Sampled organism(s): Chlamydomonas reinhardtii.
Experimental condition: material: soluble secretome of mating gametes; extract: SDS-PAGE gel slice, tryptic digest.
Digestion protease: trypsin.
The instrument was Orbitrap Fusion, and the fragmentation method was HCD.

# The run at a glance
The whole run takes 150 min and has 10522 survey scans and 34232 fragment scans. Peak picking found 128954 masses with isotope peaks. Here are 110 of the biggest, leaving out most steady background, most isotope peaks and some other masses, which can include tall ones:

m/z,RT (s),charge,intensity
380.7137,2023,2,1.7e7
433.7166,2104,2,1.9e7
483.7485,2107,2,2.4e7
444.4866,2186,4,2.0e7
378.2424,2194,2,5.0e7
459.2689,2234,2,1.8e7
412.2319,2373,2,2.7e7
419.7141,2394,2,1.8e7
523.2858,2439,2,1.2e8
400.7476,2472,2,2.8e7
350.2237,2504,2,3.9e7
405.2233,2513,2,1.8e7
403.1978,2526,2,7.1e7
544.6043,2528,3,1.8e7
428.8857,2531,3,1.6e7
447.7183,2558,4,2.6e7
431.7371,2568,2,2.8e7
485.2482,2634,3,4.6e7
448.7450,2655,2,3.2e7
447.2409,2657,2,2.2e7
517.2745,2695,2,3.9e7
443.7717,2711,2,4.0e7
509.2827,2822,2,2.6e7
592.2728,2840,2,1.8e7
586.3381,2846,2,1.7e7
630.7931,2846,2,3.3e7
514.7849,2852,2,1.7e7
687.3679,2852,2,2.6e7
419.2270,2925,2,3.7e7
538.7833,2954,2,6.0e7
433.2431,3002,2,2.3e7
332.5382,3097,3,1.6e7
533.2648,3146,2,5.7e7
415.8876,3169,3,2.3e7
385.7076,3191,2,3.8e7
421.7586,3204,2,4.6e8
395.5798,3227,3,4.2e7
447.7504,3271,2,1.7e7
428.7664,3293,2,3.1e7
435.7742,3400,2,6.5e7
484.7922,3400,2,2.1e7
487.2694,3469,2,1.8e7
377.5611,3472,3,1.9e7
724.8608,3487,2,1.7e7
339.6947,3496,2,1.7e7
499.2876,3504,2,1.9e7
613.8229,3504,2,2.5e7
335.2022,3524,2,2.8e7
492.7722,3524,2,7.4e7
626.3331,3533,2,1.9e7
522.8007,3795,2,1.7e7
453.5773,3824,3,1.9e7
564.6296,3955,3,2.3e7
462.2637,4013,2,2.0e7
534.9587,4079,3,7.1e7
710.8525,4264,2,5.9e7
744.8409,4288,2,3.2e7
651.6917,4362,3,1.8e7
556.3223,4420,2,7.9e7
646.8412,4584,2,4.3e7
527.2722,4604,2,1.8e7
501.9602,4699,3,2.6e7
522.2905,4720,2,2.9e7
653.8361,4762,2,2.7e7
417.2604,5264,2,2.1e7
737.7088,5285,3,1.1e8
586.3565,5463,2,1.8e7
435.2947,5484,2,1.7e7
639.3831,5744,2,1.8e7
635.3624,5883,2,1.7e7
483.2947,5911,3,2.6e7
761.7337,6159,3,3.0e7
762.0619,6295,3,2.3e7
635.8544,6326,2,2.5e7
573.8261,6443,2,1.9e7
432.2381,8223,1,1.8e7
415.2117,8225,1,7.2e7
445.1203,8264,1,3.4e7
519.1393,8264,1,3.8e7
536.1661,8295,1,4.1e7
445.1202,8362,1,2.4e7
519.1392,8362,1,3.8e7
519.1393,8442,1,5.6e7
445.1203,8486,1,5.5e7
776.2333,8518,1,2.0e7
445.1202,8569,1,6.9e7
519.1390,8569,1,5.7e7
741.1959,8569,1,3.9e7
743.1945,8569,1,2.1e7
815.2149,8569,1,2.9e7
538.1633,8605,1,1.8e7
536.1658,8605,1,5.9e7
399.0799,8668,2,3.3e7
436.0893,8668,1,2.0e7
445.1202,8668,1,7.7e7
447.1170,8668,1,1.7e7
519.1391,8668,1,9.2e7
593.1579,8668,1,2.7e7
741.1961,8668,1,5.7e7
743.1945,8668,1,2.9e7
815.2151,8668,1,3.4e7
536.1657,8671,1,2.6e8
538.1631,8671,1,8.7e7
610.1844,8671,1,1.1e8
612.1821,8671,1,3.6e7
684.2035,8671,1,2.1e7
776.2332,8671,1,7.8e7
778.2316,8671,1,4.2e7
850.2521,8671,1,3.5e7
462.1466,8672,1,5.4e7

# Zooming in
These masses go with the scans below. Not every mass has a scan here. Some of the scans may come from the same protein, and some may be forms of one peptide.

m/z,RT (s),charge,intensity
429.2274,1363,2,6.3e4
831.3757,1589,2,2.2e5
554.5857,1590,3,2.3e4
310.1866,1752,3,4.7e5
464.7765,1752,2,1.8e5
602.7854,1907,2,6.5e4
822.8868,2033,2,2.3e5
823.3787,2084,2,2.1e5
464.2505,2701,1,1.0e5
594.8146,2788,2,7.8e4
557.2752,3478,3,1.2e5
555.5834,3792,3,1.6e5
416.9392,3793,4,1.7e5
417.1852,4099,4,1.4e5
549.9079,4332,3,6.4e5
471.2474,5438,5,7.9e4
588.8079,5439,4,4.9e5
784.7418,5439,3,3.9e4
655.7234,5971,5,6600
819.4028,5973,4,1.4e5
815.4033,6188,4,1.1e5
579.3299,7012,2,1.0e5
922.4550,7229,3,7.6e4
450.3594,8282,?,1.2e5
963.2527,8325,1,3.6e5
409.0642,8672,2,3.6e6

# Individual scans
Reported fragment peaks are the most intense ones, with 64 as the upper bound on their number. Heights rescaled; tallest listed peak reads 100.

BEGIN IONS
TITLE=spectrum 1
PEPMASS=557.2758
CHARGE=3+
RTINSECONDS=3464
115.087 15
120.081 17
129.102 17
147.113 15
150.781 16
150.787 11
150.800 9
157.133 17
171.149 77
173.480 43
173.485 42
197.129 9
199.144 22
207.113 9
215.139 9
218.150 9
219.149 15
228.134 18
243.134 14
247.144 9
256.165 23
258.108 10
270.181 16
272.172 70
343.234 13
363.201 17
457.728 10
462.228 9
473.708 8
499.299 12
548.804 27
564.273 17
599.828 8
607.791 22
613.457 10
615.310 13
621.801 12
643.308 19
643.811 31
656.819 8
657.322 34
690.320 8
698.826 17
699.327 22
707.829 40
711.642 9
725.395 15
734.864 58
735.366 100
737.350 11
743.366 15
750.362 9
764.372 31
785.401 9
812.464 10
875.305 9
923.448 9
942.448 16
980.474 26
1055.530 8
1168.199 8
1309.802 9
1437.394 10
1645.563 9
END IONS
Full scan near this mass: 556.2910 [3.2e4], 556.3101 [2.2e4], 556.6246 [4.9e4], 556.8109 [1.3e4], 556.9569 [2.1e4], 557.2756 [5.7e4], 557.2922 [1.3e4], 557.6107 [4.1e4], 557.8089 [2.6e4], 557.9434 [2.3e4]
Call: AAIEASFGSVDEM[+15.9949]KAK
How sure: 99%
Assignments: 115.087 = a(2) | 120.081 = immonium F | 129.102 = y(1)-H2O | 147.113 = y(1) | 218.150 = y(2) | 247.144 = y(4)++ | 256.165 = b(3) | 462.228 = y(8)++ | 564.273 = y(10)++ | 607.791 = y(11)++ | 643.308 = y(12)++ | 698.826 = y(13)-H2O++ | 699.327 = y(13)-H2O++ M+1 | 707.829 = y(13)++ | 737.350 = y(6) | 764.372 = y(14)++ | 923.448 = y(8) | 980.474 = y(9)

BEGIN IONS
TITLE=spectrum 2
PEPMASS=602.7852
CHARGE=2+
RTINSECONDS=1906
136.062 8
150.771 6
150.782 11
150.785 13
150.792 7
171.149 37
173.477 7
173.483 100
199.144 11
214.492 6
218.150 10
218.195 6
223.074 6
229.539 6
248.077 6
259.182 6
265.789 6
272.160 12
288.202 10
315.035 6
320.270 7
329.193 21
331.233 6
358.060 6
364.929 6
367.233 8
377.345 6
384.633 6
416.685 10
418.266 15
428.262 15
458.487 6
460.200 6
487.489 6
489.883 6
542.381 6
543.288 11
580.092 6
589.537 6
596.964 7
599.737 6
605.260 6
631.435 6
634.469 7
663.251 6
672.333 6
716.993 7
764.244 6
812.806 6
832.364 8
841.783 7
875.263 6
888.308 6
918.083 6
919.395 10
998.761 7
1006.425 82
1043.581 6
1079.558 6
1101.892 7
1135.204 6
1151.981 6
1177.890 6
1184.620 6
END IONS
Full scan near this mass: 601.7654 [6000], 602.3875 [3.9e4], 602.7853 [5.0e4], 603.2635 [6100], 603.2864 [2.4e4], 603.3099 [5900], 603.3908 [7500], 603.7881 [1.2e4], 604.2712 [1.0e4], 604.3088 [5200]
Call: VVSSC[+57.0215]EDVPGR
How sure: 99%
Assignments: 171.149 = a(2) | 199.144 = b(2) | 329.193 = y(3) | 416.685 = y(7)++ | 428.262 = y(4) | 460.200 = y(8)++ | 543.288 = y(5) | 672.333 = y(6) | 832.364 = y(7) | 919.395 = y(8) | 1006.425 = y(9)

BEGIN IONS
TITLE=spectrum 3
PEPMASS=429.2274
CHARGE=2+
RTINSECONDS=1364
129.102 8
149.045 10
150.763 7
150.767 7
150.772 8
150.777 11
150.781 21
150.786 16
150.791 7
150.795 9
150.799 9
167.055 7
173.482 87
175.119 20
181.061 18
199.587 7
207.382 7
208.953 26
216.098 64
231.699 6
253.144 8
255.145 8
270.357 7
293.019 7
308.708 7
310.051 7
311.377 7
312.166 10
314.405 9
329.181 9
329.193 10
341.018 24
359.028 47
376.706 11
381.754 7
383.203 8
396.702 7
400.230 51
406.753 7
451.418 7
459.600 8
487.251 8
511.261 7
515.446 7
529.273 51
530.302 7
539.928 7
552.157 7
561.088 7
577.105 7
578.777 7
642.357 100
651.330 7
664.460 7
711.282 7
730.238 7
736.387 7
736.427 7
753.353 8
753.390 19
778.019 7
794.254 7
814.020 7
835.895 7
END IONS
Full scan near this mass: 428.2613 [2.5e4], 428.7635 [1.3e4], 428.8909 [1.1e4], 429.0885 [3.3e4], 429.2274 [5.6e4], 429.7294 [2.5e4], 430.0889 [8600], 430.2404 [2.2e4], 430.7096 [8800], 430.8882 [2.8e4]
Call: SQLEAGPR
How sure: 99%
Assignments: 175.119 = y(1) | 216.098 = b(2) | 255.145 = y(2)-NH3 | 312.166 = y(3)-NH3 | 329.181 = b(3) | 329.193 = y(3) | 376.706 = y(7)-H2O++ | 383.203 = y(4)-NH3 | 400.230 = y(4) | 511.261 = y(5)-H2O | 529.273 = y(5) | 642.357 = y(6) | 753.390 = y(7)-NH3

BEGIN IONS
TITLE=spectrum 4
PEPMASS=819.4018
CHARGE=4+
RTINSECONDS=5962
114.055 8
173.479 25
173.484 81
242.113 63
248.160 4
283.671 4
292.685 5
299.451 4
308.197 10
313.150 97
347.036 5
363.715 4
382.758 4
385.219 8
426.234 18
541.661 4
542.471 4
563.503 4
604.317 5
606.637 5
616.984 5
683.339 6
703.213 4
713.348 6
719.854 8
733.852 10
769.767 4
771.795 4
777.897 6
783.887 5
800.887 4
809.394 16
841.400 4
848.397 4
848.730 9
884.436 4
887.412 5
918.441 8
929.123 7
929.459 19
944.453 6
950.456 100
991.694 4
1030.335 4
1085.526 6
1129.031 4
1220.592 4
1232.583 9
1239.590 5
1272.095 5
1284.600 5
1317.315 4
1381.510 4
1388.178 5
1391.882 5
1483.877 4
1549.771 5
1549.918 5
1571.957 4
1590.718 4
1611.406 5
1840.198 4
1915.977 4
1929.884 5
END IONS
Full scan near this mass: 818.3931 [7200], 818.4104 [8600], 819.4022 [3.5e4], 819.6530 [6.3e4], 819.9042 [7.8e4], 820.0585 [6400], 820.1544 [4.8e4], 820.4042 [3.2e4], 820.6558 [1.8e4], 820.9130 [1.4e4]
Call: [+42.0106]-AQALPPLPYDYGSLEPHVDATTM[+15.9949]NIHHTK
How sure: 90%
Assignments: 114.055 = b(1) | 242.113 = b(2) | 248.160 = y(2) | 308.197 = LPP internal | 313.150 = b(3) | 385.219 = y(3) | 426.234 = b(4) | 683.339 = PPLPYD internal | 800.887 = y(14)-NH3++ | 809.394 = y(14)++ | 950.456 = y(25)+++ | 1284.600 = y(11)

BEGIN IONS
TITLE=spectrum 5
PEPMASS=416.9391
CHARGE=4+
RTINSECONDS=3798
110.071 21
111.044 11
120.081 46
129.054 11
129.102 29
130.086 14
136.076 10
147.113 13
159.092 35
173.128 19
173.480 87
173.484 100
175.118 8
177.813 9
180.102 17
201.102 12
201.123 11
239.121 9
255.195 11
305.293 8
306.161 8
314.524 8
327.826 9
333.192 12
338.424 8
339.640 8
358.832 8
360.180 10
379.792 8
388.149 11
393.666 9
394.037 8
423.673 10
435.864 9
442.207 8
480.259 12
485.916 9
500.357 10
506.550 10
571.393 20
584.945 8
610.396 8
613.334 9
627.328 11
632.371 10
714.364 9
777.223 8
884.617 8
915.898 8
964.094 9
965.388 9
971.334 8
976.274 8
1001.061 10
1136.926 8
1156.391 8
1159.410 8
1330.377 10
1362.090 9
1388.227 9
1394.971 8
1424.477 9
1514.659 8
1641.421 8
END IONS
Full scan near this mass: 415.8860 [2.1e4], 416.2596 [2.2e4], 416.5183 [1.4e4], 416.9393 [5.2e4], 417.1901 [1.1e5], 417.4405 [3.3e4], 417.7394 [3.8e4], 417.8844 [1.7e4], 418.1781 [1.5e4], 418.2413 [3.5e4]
Call: NNGGGHYNHSFFWK
How sure: 90%
Assignments: 110.071 = immonium H | 120.081 = immonium F | 129.102 = y(1)-H2O | 130.086 = y(1)-NH3 | 136.076 = immonium Y | 147.113 = y(1) | 159.092 = immonium W | 333.192 = y(2) | 480.259 = y(3) | 627.328 = y(4) | 714.364 = y(5)

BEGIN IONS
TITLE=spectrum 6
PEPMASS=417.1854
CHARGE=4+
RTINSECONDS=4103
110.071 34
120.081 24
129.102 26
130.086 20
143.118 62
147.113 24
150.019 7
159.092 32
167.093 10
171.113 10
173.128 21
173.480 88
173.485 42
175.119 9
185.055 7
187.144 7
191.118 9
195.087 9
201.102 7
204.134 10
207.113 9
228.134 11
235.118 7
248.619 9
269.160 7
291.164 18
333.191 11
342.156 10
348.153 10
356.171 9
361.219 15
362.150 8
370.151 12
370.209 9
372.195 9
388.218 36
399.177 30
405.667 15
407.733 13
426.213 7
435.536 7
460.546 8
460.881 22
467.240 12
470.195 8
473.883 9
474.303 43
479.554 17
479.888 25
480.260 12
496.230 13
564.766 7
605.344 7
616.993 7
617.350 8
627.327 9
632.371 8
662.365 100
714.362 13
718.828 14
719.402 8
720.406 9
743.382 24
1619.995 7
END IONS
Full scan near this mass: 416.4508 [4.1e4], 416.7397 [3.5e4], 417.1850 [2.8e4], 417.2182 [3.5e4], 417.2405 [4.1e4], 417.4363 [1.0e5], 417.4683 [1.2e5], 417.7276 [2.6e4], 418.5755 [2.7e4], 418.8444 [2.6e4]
Compared with scan 5, the neutral mass is about 0.99 Da heavier. Recurring here: that scan's y(1), y(2), y(3), y(4) and y(5).
Call: NN[+0.9840]GGGHYNHSFFWK
How sure: 80%
Other contenders: N[+0.9840]NGGGHYNHSFFWK (10%)
Assignments (top candidate): 110.071 = immonium H | 120.081 = immonium F | 129.102 = y(1)-H2O | 130.086 = y(1)-NH3 | 147.113 = y(1) | 159.092 = immonium W | 333.191 = y(2) | 426.213 = y(6)++ | 460.546 = y(11)+++ | 479.554 = y(12)+++ | 479.888 = y(12)+++ M+1 | 480.260 = y(3) | 564.766 = y(8)++ | 627.327 = y(4) | 714.362 = y(5) | 718.828 = y(12)++

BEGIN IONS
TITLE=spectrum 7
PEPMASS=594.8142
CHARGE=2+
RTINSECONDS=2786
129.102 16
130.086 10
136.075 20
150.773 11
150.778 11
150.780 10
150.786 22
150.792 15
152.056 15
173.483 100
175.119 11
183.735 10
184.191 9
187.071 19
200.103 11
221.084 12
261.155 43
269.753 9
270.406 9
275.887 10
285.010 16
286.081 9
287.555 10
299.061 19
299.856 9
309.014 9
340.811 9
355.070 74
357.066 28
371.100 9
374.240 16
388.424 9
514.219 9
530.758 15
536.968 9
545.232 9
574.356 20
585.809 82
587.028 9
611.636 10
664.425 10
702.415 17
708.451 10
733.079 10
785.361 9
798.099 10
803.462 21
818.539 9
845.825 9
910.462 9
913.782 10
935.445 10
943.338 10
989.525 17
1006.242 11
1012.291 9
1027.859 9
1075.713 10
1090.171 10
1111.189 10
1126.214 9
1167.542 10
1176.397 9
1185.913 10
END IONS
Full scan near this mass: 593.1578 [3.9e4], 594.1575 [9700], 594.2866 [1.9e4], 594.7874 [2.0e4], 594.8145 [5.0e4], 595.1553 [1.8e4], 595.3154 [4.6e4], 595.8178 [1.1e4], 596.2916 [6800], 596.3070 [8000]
Call: QAGETQSLLGGK
How sure: 99%
Assignments: 129.102 = y(1)-H2O | 130.086 = y(1)-NH3 | 200.103 = b(2) | 261.155 = y(3) | 374.240 = y(4) | 574.356 = y(6) | 585.809 = precursor-H2O++ | 702.415 = y(7) | 803.462 = y(8) | 910.462 = b(9)-H2O | 989.525 = y(10)

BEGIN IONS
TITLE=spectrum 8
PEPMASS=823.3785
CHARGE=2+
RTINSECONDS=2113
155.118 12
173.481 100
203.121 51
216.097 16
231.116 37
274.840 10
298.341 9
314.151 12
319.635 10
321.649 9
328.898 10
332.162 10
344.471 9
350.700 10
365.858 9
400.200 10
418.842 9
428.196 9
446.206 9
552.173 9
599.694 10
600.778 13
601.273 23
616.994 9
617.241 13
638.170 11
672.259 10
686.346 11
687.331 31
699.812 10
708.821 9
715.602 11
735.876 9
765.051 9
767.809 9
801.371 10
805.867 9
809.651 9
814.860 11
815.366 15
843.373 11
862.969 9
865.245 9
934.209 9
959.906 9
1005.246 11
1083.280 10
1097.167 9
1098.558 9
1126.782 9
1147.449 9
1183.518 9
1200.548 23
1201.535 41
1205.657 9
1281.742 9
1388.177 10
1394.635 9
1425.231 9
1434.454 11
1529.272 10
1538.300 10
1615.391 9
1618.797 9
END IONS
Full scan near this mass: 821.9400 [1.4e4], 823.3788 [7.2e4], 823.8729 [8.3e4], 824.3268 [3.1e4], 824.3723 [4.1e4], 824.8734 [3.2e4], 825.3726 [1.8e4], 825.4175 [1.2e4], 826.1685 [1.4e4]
Call: VMTNPSNTNGPN[+0.9840]GDVK
How sure: 45%
Other contenders: VMTNPSNTN[+0.9840]GPNGDVK (30%); anything else (25%)
The peaks do not settle the modification site.
Assignments (top candidate): 203.121 = a(2) | 231.116 = b(2) | 314.151 = b(3)-H2O | 332.162 = b(3) | 428.196 = b(4)-H2O | 446.206 = b(4) | 600.778 = y(12)++ | 687.331 = y(7) | 699.812 = y(14)-NH3++ | 801.371 = y(8) | 814.860 = precursor-NH3++ | 815.366 = precursor-NH3++ M+1 | 1183.518 = y(12)-NH3 | 1200.548 = y(12)

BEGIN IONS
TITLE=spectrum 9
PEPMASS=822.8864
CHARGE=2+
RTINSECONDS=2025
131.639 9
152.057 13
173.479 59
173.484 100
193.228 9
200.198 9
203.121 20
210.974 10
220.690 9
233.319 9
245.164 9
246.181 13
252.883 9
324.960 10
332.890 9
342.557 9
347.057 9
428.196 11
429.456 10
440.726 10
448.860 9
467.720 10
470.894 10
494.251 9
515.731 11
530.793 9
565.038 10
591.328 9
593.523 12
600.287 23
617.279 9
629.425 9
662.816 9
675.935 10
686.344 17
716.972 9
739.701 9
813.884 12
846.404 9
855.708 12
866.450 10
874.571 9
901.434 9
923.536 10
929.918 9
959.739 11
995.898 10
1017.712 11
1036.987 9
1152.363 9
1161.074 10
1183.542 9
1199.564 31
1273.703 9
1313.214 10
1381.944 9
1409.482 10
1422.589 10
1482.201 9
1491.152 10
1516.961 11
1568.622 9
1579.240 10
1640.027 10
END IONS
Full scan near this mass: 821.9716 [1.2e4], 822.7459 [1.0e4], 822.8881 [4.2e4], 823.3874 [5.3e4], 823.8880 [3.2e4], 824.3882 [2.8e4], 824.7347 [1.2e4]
Call: VMTNPSNTNGPNGDVK
How sure: 90%
Assignments: 203.121 = a(2) | 246.181 = y(2) | 428.196 = b(4)-H2O | 600.287 = y(12)++ | 686.344 = y(7) | 813.884 = precursor-H2O++ | 901.434 = y(9) | 1199.564 = y(12)

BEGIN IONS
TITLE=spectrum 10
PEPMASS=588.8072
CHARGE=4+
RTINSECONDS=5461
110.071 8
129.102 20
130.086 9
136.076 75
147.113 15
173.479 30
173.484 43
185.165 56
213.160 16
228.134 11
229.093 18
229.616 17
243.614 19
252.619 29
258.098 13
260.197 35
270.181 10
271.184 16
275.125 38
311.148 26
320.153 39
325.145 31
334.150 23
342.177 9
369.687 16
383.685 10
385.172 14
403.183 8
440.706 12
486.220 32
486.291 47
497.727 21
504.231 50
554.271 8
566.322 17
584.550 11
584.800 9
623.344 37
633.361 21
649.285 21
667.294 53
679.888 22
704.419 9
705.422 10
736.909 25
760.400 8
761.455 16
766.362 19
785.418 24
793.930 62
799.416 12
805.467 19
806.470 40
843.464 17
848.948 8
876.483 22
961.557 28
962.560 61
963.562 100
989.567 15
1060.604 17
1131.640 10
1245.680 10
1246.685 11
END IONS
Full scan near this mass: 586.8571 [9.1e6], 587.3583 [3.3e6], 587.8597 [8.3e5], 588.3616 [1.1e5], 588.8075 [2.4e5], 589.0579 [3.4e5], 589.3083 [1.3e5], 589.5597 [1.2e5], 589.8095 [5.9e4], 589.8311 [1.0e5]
Call: HHQTYVNNLNAALDKFPELK
How sure: 99%
Assignments: 110.071 = immonium H | 129.102 = y(1)-H2O | 130.086 = y(1)-NH3 | 136.076 = immonium Y | 147.113 = y(1) | 228.134 = NL internal | 229.093 = NN internal | 243.614 = b(4)-H2O++ | 252.619 = b(4)++ | 260.197 = y(2) | 275.125 = b(2) | 325.145 = b(5)-H2O++ | 334.150 = b(5)++ | 342.177 = NNL internal | 383.685 = b(6)++ | 385.172 = b(3)-H2O | 403.183 = b(3) | 440.706 = b(7)++ | 486.220 = b(4)-H2O | 486.291 = y(4) | 497.727 = b(8)++ | 504.231 = b(4) | 554.271 = b(9)++ | 566.322 = y(10)++ | 584.550 = precursor-NH3++++ | 584.800 = precursor-NH3++++ M+1 | 623.344 = y(11)++ | 633.361 = y(5) | 649.285 = b(5)-H2O | 667.294 = b(5) | 679.888 = y(12)++ | 736.909 = y(13)++ | 761.455 = y(6) | 766.362 = b(6) | 785.418 = y(14)-NH3++ | 793.930 = y(14)++ | 843.464 = y(15)++ | 876.483 = y(7) | 989.567 = y(8) | 1060.604 = y(9) | 1131.640 = y(10) | 1245.680 = y(11) | 1246.685 = y(11) M+1

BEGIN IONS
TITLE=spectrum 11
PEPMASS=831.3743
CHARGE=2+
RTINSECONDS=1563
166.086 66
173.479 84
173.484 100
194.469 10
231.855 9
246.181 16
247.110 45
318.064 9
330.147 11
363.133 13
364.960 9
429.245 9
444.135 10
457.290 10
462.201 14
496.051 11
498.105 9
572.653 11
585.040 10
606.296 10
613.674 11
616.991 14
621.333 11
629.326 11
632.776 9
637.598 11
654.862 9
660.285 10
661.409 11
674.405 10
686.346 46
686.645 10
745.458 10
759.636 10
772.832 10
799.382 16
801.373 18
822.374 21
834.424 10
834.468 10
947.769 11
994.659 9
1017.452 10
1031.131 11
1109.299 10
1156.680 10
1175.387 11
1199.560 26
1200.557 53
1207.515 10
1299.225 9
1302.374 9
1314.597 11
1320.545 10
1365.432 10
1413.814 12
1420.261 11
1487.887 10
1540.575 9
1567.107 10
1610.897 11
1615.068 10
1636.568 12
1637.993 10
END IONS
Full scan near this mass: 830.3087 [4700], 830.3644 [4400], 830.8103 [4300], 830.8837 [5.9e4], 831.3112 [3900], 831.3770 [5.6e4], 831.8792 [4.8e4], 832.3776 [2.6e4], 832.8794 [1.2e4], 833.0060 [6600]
Call: VM[+15.9949]TNPSNTN[+0.9840]GPNGDVK
How sure: 90%
Assignments: 246.181 = y(2) | 247.110 = b(2) | 330.147 = b(3)-H2O | 363.133 = M[+15.9949]TN internal | 462.201 = b(4) | 629.326 = y(6) | 686.346 = y(7) | 772.832 = y(15)-H2O++ | 801.373 = y(8) | 822.374 = precursor-H2O++ | 1200.557 = y(12) | 1314.597 = y(13)

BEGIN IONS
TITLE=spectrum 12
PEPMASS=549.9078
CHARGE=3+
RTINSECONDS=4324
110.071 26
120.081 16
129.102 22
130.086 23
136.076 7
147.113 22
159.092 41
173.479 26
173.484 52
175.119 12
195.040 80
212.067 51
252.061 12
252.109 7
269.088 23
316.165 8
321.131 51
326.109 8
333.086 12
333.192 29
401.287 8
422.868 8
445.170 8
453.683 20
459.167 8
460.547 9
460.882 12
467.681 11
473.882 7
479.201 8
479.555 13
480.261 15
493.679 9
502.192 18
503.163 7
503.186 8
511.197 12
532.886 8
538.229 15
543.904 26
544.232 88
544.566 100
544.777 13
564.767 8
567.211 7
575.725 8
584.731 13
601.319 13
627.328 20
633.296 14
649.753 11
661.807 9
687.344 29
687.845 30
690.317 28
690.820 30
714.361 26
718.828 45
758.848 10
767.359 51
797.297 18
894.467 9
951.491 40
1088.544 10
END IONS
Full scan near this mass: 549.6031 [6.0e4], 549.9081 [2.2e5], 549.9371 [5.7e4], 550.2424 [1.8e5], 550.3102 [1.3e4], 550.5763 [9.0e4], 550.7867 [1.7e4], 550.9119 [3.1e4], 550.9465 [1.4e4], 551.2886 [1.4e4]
Call: N[-17.0265]NGGGHYNHSFFWK
How sure: 35%
Other contenders: NN[-17.0265]GGGHYNHSFFWK (35%); anything else (30%)
The peaks do not settle the modification site.
Assignments (top candidate): 110.071 = immonium H | 120.081 = immonium F | 129.102 = y(1)-H2O | 130.086 = y(1)-NH3 | 136.076 = immonium Y | 147.113 = y(1) | 159.092 = immonium W | 195.040 = b(2)-NH3 | 212.067 = b(2) | 252.061 = b(3)-NH3 | 252.109 = NH internal | 269.088 = b(3) | 316.165 = y(2)-NH3 | 326.109 = b(4) | 333.192 = y(2) | 459.167 = b(9)-NH3++ | 460.547 = y(11)+++ | 460.882 = y(11)+++ M+1 | 467.681 = b(9)++ | 479.555 = y(12)+++ | 480.261 = y(3) | 502.192 = b(10)-H2O++ | 503.163 = b(6)-NH3 | 511.197 = b(10)++ | 543.904 = precursor-H2O+++ | 544.232 = precursor-NH3+++ | 544.566 = precursor-NH3+++ M+1 | 564.767 = y(8)++ | 575.725 = b(11)-H2O++ | 584.731 = b(11)++ | 627.328 = y(4) | 633.296 = y(9)++ | 649.753 = b(12)-NH3++ | 661.807 = y(10)++ | 690.317 = y(11)++ | 690.820 = y(11)++ M+1 | 714.361 = y(5) | 718.828 = y(12)++ | 797.297 = b(8)

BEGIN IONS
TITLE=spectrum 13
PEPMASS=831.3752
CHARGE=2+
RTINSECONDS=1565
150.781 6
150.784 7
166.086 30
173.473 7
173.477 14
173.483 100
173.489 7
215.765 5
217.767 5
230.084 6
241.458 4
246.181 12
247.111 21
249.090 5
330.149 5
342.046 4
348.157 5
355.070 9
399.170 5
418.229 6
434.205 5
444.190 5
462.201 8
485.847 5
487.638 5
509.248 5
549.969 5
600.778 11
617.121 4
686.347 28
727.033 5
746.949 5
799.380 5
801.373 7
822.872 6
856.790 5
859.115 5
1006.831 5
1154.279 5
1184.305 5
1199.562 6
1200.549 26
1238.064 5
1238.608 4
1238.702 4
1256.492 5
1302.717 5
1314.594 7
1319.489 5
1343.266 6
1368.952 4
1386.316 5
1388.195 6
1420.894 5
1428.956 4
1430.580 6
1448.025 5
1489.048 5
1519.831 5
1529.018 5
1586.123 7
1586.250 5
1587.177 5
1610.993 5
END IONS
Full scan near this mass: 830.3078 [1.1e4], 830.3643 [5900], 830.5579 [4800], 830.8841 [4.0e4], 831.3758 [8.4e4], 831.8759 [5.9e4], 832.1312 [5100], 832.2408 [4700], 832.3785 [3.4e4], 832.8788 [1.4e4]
The same precursor as scan 11 and at about the same time. Shared peaks include scan 11's b(2), b(4), y(2), y(7), y(8), y(12) and y(13).
Call: VM[+15.9949]TNPSNTN[+0.9840]GPNGDVK
How sure: 90%
Assignments: 246.181 = y(2) | 247.111 = b(2) | 330.149 = b(3)-H2O | 348.157 = b(3) | 418.229 = y(4) | 434.205 = a(4) | 444.190 = b(4)-H2O | 462.201 = b(4) | 600.778 = y(12)++ | 686.347 = y(7) | 799.380 = precursor-CH4SO++ | 801.373 = y(8) | 1200.549 = y(12) | 1314.594 = y(13)

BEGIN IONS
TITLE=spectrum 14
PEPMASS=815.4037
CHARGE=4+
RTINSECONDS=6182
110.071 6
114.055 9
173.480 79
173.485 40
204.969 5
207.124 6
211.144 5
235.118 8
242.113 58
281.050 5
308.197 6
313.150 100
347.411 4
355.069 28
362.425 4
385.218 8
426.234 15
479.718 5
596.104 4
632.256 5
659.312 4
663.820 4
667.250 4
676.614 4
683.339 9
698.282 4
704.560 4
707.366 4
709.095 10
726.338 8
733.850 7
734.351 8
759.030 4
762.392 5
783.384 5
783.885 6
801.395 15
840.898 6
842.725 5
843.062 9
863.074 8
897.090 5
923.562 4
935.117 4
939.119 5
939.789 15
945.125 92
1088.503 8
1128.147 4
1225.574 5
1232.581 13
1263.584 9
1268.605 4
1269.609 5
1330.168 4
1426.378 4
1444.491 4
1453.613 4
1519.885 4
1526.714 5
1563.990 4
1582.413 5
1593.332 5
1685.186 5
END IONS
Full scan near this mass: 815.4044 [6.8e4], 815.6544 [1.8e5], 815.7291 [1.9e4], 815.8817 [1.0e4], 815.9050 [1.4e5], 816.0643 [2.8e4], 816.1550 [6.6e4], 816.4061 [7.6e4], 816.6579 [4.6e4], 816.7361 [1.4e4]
Against scan 4, this peptide measures about 15.99 Da lighter. Recurring here: scan 4's b(1), b(2), b(3), b(4) and y(3). Moved by the same mass, divided by the ion's charge: scan 4's y(11) to 1268.605, y(14)++ to 801.395, y(25)+++ to 945.125.
Call: [+42.0106]-AQALPPLPYDYGSLEPHVDATTMNIHHTK
How sure: 90%
Assignments: 110.071 = immonium H | 114.055 = b(1) | 207.124 = PH-CO internal | 211.144 = LP internal | 235.118 = PH internal | 242.113 = b(2) | 308.197 = LPP internal | 313.150 = b(3) | 385.218 = y(3) | 426.234 = b(4) | 683.339 = PPLPYD internal | 801.395 = y(14)++ | 842.725 = y(22)+++ | 843.062 = y(22)+++ M+1 | 945.125 = y(25)+++ | 1263.584 = y(22)++ | 1268.605 = y(11) | 1269.609 = y(11) M+1

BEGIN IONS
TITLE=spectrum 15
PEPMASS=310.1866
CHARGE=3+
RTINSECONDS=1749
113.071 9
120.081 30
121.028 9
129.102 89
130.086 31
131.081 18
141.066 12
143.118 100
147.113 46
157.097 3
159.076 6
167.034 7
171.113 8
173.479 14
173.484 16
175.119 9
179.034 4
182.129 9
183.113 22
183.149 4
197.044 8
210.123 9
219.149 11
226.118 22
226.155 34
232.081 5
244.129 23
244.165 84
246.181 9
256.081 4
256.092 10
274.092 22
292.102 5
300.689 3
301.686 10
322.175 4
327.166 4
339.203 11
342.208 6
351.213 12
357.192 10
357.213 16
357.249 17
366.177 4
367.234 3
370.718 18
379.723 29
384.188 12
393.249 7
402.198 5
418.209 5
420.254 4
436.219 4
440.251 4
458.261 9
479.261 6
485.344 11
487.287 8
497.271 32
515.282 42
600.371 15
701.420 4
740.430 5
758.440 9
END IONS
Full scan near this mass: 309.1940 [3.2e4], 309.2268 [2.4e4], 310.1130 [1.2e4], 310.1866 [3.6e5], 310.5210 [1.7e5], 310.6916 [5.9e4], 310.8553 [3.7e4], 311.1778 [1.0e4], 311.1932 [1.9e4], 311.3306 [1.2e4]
Call: AVGTDKLPK
How sure: 99%
Assignments: 129.102 = y(1)-H2O | 130.086 = y(1)-NH3 | 131.081 = GT-CO internal | 141.066 = GT-H2O internal | 143.118 = a(2) | 147.113 = y(1) | 157.097 = VG internal | 159.076 = GT internal | 171.113 = b(2) | 210.123 = b(3)-H2O | 226.155 = y(2)-H2O | 244.129 = DK internal | 244.165 = y(2) | 300.689 = y(5)++ | 342.208 = y(6)-H2O++ | 351.213 = y(6)++ | 357.213 = DKL internal | 357.249 = y(3) | 370.718 = y(7)-H2O++ | 379.723 = y(7)++ | 402.198 = GTDK internal | 420.254 = y(8)-H2O++ | 458.261 = TDKL internal | 485.344 = y(4) | 600.371 = y(5) | 701.420 = y(6) | 740.430 = y(7)-H2O | 758.440 = y(7)

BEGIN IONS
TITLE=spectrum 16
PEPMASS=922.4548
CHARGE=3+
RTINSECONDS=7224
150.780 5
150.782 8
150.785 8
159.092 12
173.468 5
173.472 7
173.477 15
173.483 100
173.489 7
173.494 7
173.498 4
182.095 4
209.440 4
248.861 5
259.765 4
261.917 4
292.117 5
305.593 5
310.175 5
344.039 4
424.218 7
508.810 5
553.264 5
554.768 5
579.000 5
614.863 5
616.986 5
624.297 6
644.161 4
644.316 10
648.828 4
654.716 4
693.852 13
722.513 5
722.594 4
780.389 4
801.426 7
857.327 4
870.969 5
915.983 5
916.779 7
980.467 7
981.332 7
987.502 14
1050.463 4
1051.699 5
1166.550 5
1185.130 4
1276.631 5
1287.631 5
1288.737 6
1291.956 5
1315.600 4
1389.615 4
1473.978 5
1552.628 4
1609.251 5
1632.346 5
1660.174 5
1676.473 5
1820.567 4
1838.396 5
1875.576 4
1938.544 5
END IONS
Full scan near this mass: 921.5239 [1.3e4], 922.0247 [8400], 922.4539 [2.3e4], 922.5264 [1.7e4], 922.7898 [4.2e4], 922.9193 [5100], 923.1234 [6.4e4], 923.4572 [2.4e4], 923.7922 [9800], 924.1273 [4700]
Call: RPEYIAAWWNVVNWEQVAENYK
How sure: 90%
Assignments: 159.092 = immonium W | 310.175 = y(2) | 424.218 = y(3) | 553.264 = y(4) | 624.297 = y(5) | 644.316 = b(10)++ | 693.852 = b(11)++ | 801.426 = b(7) | 916.779 = precursor-NH3+++ | 980.467 = y(8) | 987.502 = b(8) | 1166.550 = y(9) | 1287.631 = b(10)

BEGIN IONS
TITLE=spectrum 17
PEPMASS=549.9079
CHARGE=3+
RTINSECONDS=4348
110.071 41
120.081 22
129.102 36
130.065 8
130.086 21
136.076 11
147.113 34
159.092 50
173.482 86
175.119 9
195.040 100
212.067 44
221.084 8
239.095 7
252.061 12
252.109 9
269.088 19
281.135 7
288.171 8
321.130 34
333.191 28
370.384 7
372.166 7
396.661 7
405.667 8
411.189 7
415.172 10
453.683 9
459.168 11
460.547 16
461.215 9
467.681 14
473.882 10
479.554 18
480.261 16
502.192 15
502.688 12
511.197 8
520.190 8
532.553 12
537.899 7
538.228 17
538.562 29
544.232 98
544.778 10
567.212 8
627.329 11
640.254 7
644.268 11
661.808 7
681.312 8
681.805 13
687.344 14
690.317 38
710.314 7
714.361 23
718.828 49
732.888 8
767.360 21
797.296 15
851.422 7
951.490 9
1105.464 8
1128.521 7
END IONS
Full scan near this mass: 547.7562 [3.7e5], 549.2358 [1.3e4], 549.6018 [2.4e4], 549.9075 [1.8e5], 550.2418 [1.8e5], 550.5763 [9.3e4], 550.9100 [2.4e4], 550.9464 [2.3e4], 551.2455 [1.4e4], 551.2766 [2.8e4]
Call: N[-17.0265]NGGGHYNHSFFWK
How sure: 35%
Other contenders: NN[-17.0265]GGGHYNHSFFWK (35%); anything else (30%)
The peaks do not settle the modification site.
Assignments (top candidate): 110.071 = immonium H | 120.081 = immonium F | 129.102 = y(1)-H2O | 130.086 = y(1)-NH3 | 136.076 = immonium Y | 147.113 = y(1) | 159.092 = immonium W | 195.040 = b(2)-NH3 | 212.067 = b(2) | 252.061 = b(3)-NH3 | 252.109 = NH internal | 269.088 = b(3) | 333.191 = y(2) | 372.166 = HSF internal | 415.172 = HYN internal | 459.168 = b(9)-NH3++ | 460.547 = y(11)+++ | 467.681 = b(9)++ | 479.554 = y(12)+++ | 480.261 = y(3) | 502.192 = b(10)-H2O++ | 502.688 = b(10)-NH3++ | 511.197 = b(10)++ | 520.190 = b(6) | 544.232 = precursor-NH3+++ | 627.329 = y(4) | 661.808 = y(10)++ | 681.312 = y(11)-H2O++ | 681.805 = y(11)-NH3++ | 690.317 = y(11)++ | 710.314 = y(12)-NH3++ | 714.361 = y(5) | 718.828 = y(12)++ | 797.296 = b(8) | 851.422 = y(6) | 1128.521 = y(8)

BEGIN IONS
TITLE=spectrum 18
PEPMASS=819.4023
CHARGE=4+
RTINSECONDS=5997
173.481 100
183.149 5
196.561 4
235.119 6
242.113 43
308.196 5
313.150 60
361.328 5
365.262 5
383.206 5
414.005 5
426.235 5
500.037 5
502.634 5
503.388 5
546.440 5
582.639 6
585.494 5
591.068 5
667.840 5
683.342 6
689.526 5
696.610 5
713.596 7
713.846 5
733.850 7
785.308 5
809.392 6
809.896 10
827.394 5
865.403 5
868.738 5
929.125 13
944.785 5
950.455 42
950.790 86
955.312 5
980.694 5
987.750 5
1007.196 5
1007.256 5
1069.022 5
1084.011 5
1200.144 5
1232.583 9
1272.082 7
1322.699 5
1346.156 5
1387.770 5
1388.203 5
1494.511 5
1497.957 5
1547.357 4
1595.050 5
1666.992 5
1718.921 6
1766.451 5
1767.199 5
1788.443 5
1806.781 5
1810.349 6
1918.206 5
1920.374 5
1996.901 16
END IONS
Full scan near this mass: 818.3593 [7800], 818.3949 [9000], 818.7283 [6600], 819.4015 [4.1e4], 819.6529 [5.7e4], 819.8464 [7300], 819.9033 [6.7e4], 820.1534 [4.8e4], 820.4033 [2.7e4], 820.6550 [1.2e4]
The same precursor as scan 4. The peaks in common include that scan's b(2), b(3), b(4), y(14)++ and y(25)+++.
Call: [+42.0106]-AQALPPLPYDYGSLEPHVDATTM[+15.9949]NIHHTK
How sure: 60%
Other contenders: anything else (40%)
Assignments: 242.113 = b(2) | 308.196 = LPP internal | 313.150 = b(3) | 426.235 = b(4) | 683.342 = PPLPYD internal | 809.392 = y(14)++ | 809.896 = y(14)++ M+1 | 865.403 = y(15)-NH3++ | 950.455 = y(25)+++ | 950.790 = y(25)+++ M+1 | 1084.011 = y(19)++

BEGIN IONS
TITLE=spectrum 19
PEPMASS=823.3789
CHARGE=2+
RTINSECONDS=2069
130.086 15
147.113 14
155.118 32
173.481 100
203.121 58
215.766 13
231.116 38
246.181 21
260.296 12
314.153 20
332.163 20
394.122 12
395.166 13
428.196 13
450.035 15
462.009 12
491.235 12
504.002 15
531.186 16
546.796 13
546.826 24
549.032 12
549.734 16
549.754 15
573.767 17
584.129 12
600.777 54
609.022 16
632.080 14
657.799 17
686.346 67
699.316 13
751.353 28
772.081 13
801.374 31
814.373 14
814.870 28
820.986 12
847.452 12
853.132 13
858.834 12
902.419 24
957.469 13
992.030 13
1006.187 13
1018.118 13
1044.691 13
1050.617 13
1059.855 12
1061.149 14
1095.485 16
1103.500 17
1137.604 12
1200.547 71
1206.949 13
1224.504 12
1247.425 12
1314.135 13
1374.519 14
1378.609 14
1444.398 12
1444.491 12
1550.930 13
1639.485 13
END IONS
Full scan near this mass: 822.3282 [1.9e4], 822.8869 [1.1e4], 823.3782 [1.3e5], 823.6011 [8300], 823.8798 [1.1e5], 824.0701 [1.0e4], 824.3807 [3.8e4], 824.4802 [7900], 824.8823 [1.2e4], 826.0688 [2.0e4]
Against scan 9, the neutral mass is about 0.99 Da heavier. Shared peaks include scan 9's y(2) and y(7). Shifted by that mass, divided by the ion's charge: scan 9's y(9) to 902.419, y(12) to 1200.547, y(12)++ to 600.777.
Call: VMTNPSNTN[+0.9840]GPNGDVK
How sure: 98%
Assignments: 130.086 = y(1)-NH3 | 147.113 = y(1) | 203.121 = a(2) | 231.116 = b(2) | 246.181 = y(2) | 314.153 = b(3)-H2O | 332.163 = b(3) | 428.196 = b(4)-H2O | 600.777 = y(12)++ | 657.799 = y(13)++ | 686.346 = y(7) | 699.316 = y(14)-H2O++ | 801.374 = y(8) | 814.373 = precursor-H2O++ | 814.870 = precursor-NH3++ | 902.419 = y(9) | 1103.500 = y(11) | 1200.547 = y(12)

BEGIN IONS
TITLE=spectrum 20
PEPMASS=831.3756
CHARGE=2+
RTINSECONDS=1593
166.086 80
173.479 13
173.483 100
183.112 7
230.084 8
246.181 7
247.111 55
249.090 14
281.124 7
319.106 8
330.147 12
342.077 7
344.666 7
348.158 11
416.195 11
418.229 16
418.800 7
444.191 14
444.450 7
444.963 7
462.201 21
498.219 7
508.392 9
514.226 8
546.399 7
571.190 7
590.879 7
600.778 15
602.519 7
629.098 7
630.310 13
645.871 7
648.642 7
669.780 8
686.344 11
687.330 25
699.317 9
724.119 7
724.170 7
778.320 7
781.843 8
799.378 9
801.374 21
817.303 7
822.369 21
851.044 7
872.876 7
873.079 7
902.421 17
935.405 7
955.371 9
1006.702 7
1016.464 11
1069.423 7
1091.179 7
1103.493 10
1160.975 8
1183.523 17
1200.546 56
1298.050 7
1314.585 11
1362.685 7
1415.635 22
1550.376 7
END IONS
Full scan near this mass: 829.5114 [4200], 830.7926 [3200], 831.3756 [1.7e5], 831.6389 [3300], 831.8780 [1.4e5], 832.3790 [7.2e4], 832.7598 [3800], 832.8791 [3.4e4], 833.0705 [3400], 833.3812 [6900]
Same precursor as scan 13 and at about the same time. A modification may sit on another residue here, which would move the fragments between the two sites. Shared peaks include that scan's b(3), b(4), y(2), y(4), y(8), y(12), y(12)++ and y(13).
Call: VM[+15.9949]TNPSNTNGPN[+0.9840]GDVK
How sure: 98%
Assignments: 183.112 = b(2)-CH4SO | 246.181 = y(2) | 247.111 = b(2) | 249.090 = M[+15.9949]T internal | 330.147 = b(3)-H2O | 348.158 = b(3) | 418.229 = y(4) | 444.191 = b(4)-H2O | 462.201 = b(4) | 514.226 = PSNTN internal | 600.778 = y(12)++ | 630.310 = y(6) | 687.330 = y(7) | 699.317 = y(14)-H2O++ | 781.843 = y(15)++ | 799.378 = precursor-CH4SO++ | 801.374 = y(8) | 822.369 = precursor-H2O++ | 902.421 = y(9) | 1016.464 = y(10) | 1103.493 = y(11) | 1183.523 = y(12)-NH3 | 1200.546 = y(12) | 1314.585 = y(13) | 1415.635 = y(14)

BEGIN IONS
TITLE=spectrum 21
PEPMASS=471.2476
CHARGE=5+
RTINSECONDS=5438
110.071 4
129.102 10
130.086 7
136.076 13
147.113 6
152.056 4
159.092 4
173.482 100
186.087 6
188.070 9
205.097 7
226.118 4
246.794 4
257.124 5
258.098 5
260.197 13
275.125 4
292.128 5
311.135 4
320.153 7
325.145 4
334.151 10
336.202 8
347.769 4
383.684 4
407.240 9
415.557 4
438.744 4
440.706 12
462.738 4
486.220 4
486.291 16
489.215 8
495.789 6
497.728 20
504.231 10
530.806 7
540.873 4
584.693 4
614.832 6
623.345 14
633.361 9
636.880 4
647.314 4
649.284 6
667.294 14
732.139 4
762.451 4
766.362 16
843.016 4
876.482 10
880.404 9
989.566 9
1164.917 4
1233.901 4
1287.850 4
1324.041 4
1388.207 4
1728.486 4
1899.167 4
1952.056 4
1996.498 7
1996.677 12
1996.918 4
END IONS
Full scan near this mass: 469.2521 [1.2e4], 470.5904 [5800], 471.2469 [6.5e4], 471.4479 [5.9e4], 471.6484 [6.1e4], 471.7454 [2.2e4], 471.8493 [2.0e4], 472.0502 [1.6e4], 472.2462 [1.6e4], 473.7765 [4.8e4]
Same neutral mass as scan 10, at another charge and at about the same time. Recurring here: that scan's b(8)++, y(1), y(2), y(4), y(5), y(7), y(8) and y(11)++.
Call: HHQTYVNNLNAALDKFPELK
How sure: 99%
Assignments: 110.071 = immonium H | 129.102 = y(1)-H2O | 130.086 = y(1)-NH3 | 136.076 = immonium Y | 147.113 = y(1) | 186.087 = NA internal | 257.124 = NAA internal | 260.197 = y(2) | 275.125 = b(2) | 325.145 = b(5)-H2O++ | 334.151 = b(5)++ | 383.684 = b(6)++ | 438.744 = y(7)++ | 440.706 = b(7)++ | 486.220 = b(4)-H2O | 486.291 = y(4) | 489.215 = b(8)-NH3++ | 497.728 = b(8)++ | 504.231 = b(4) | 530.806 = y(9)++ | 614.832 = y(11)-NH3++ | 623.345 = y(11)++ | 633.361 = y(5) | 649.284 = b(5)-H2O | 667.294 = b(5) | 766.362 = b(6) | 876.482 = y(7) | 880.404 = b(7) | 989.566 = y(8)

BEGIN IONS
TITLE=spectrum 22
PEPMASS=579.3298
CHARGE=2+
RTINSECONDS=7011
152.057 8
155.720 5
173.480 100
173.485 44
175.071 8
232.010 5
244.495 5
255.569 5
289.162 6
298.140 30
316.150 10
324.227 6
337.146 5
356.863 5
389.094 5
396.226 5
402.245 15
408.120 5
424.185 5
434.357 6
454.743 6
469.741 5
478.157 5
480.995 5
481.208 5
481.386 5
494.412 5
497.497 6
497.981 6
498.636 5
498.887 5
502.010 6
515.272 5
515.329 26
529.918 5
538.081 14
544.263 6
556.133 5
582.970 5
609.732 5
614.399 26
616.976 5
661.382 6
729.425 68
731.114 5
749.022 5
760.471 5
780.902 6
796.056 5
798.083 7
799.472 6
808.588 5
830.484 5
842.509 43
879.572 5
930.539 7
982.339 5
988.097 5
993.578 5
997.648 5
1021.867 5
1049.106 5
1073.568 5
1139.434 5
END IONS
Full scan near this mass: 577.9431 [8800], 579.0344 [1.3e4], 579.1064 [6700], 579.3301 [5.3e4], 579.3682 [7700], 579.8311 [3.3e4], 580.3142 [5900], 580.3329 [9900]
Call: DSLLDVILNR
How sure: 99%
Assignments: 175.071 = a(2) | 289.162 = y(2) | 298.140 = b(3)-H2O | 316.150 = b(3) | 402.245 = y(3) | 515.329 = y(4) | 544.263 = b(5) | 614.399 = y(5) | 729.425 = y(6) | 842.509 = y(7)

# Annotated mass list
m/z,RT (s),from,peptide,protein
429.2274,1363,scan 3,SQLEAGPR,MOT7
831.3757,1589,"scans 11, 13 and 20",VM[+15.9949]TNPSNTNGPN[+0.9840]GDVK,SODA
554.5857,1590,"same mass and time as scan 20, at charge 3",VM[+15.9949]TNPSNTNGPN[+0.9840]GDVK,SODA
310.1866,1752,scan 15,AVGTDKLPK,SODA
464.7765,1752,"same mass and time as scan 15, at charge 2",AVGTDKLPK,SODA
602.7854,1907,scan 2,VVSSC[+57.0215]EDVPGR,MOT7
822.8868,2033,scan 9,VMTNPSNTNGPNGDVK,SODA
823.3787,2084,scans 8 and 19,VMTNPSNTN[+0.9840]GPNGDVK,SODA
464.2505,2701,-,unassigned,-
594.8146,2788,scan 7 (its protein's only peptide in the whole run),QAGETQSLLGGK,NADP-dependent oxidoreductase domain-containing protein (A0A2K3CQY2) (rests on one peptide)
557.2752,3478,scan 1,AAIEASFGSVDEM[+15.9949]KAK,SODA
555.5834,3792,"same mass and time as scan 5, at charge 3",NNGGGHYNHSFFWK,SODA
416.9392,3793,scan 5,NNGGGHYNHSFFWK,SODA
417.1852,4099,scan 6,NN[+0.9840]GGGHYNHSFFWK (uncertain),SODA
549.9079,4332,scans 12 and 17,N[-17.0265]NGGGHYNHSFFWK (only a guess),"SODA, if the peptide is right"
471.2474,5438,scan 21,HHQTYVNNLNAALDKFPELK,SODA
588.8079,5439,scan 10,HHQTYVNNLNAALDKFPELK,SODA
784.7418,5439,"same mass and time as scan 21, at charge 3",HHQTYVNNLNAALDKFPELK,SODA
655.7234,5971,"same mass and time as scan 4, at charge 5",[+42.0106]-AQALPPLPYDYGSLEPHVDATTM[+15.9949]NIHHTK,SODA
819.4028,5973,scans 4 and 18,[+42.0106]-AQALPPLPYDYGSLEPHVDATTM[+15.9949]NIHHTK,SODA
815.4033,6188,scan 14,[+42.0106]-AQALPPLPYDYGSLEPHVDATTMNIHHTK,SODA
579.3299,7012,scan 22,DSLLDVILNR,MOT7
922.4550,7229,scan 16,RPEYIAAWWNVVNWEQVAENYK,SODA
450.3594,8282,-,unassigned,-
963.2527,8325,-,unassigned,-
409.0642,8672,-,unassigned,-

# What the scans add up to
- Scans 1, 4, 5, 6, 9, 10, 11, 13, 14, 15, 16, 19, 20 and 21: 7 peptides of Superoxide dismutase [Mn], mitochondrial (SODA, Q42684). These scans cover residues 2-50, 60-68, 76-121 and 188-209 of its 218 residues. Scans 8, 12, 17 and 18 may belong here too.
- Scans 2, 3 and 22: 3 peptides of Inner-arm dynein f/I1 light chain (MOT7, A0A2K3E783). These scans cover residues 7-24 and 114-124 of its 238 residues.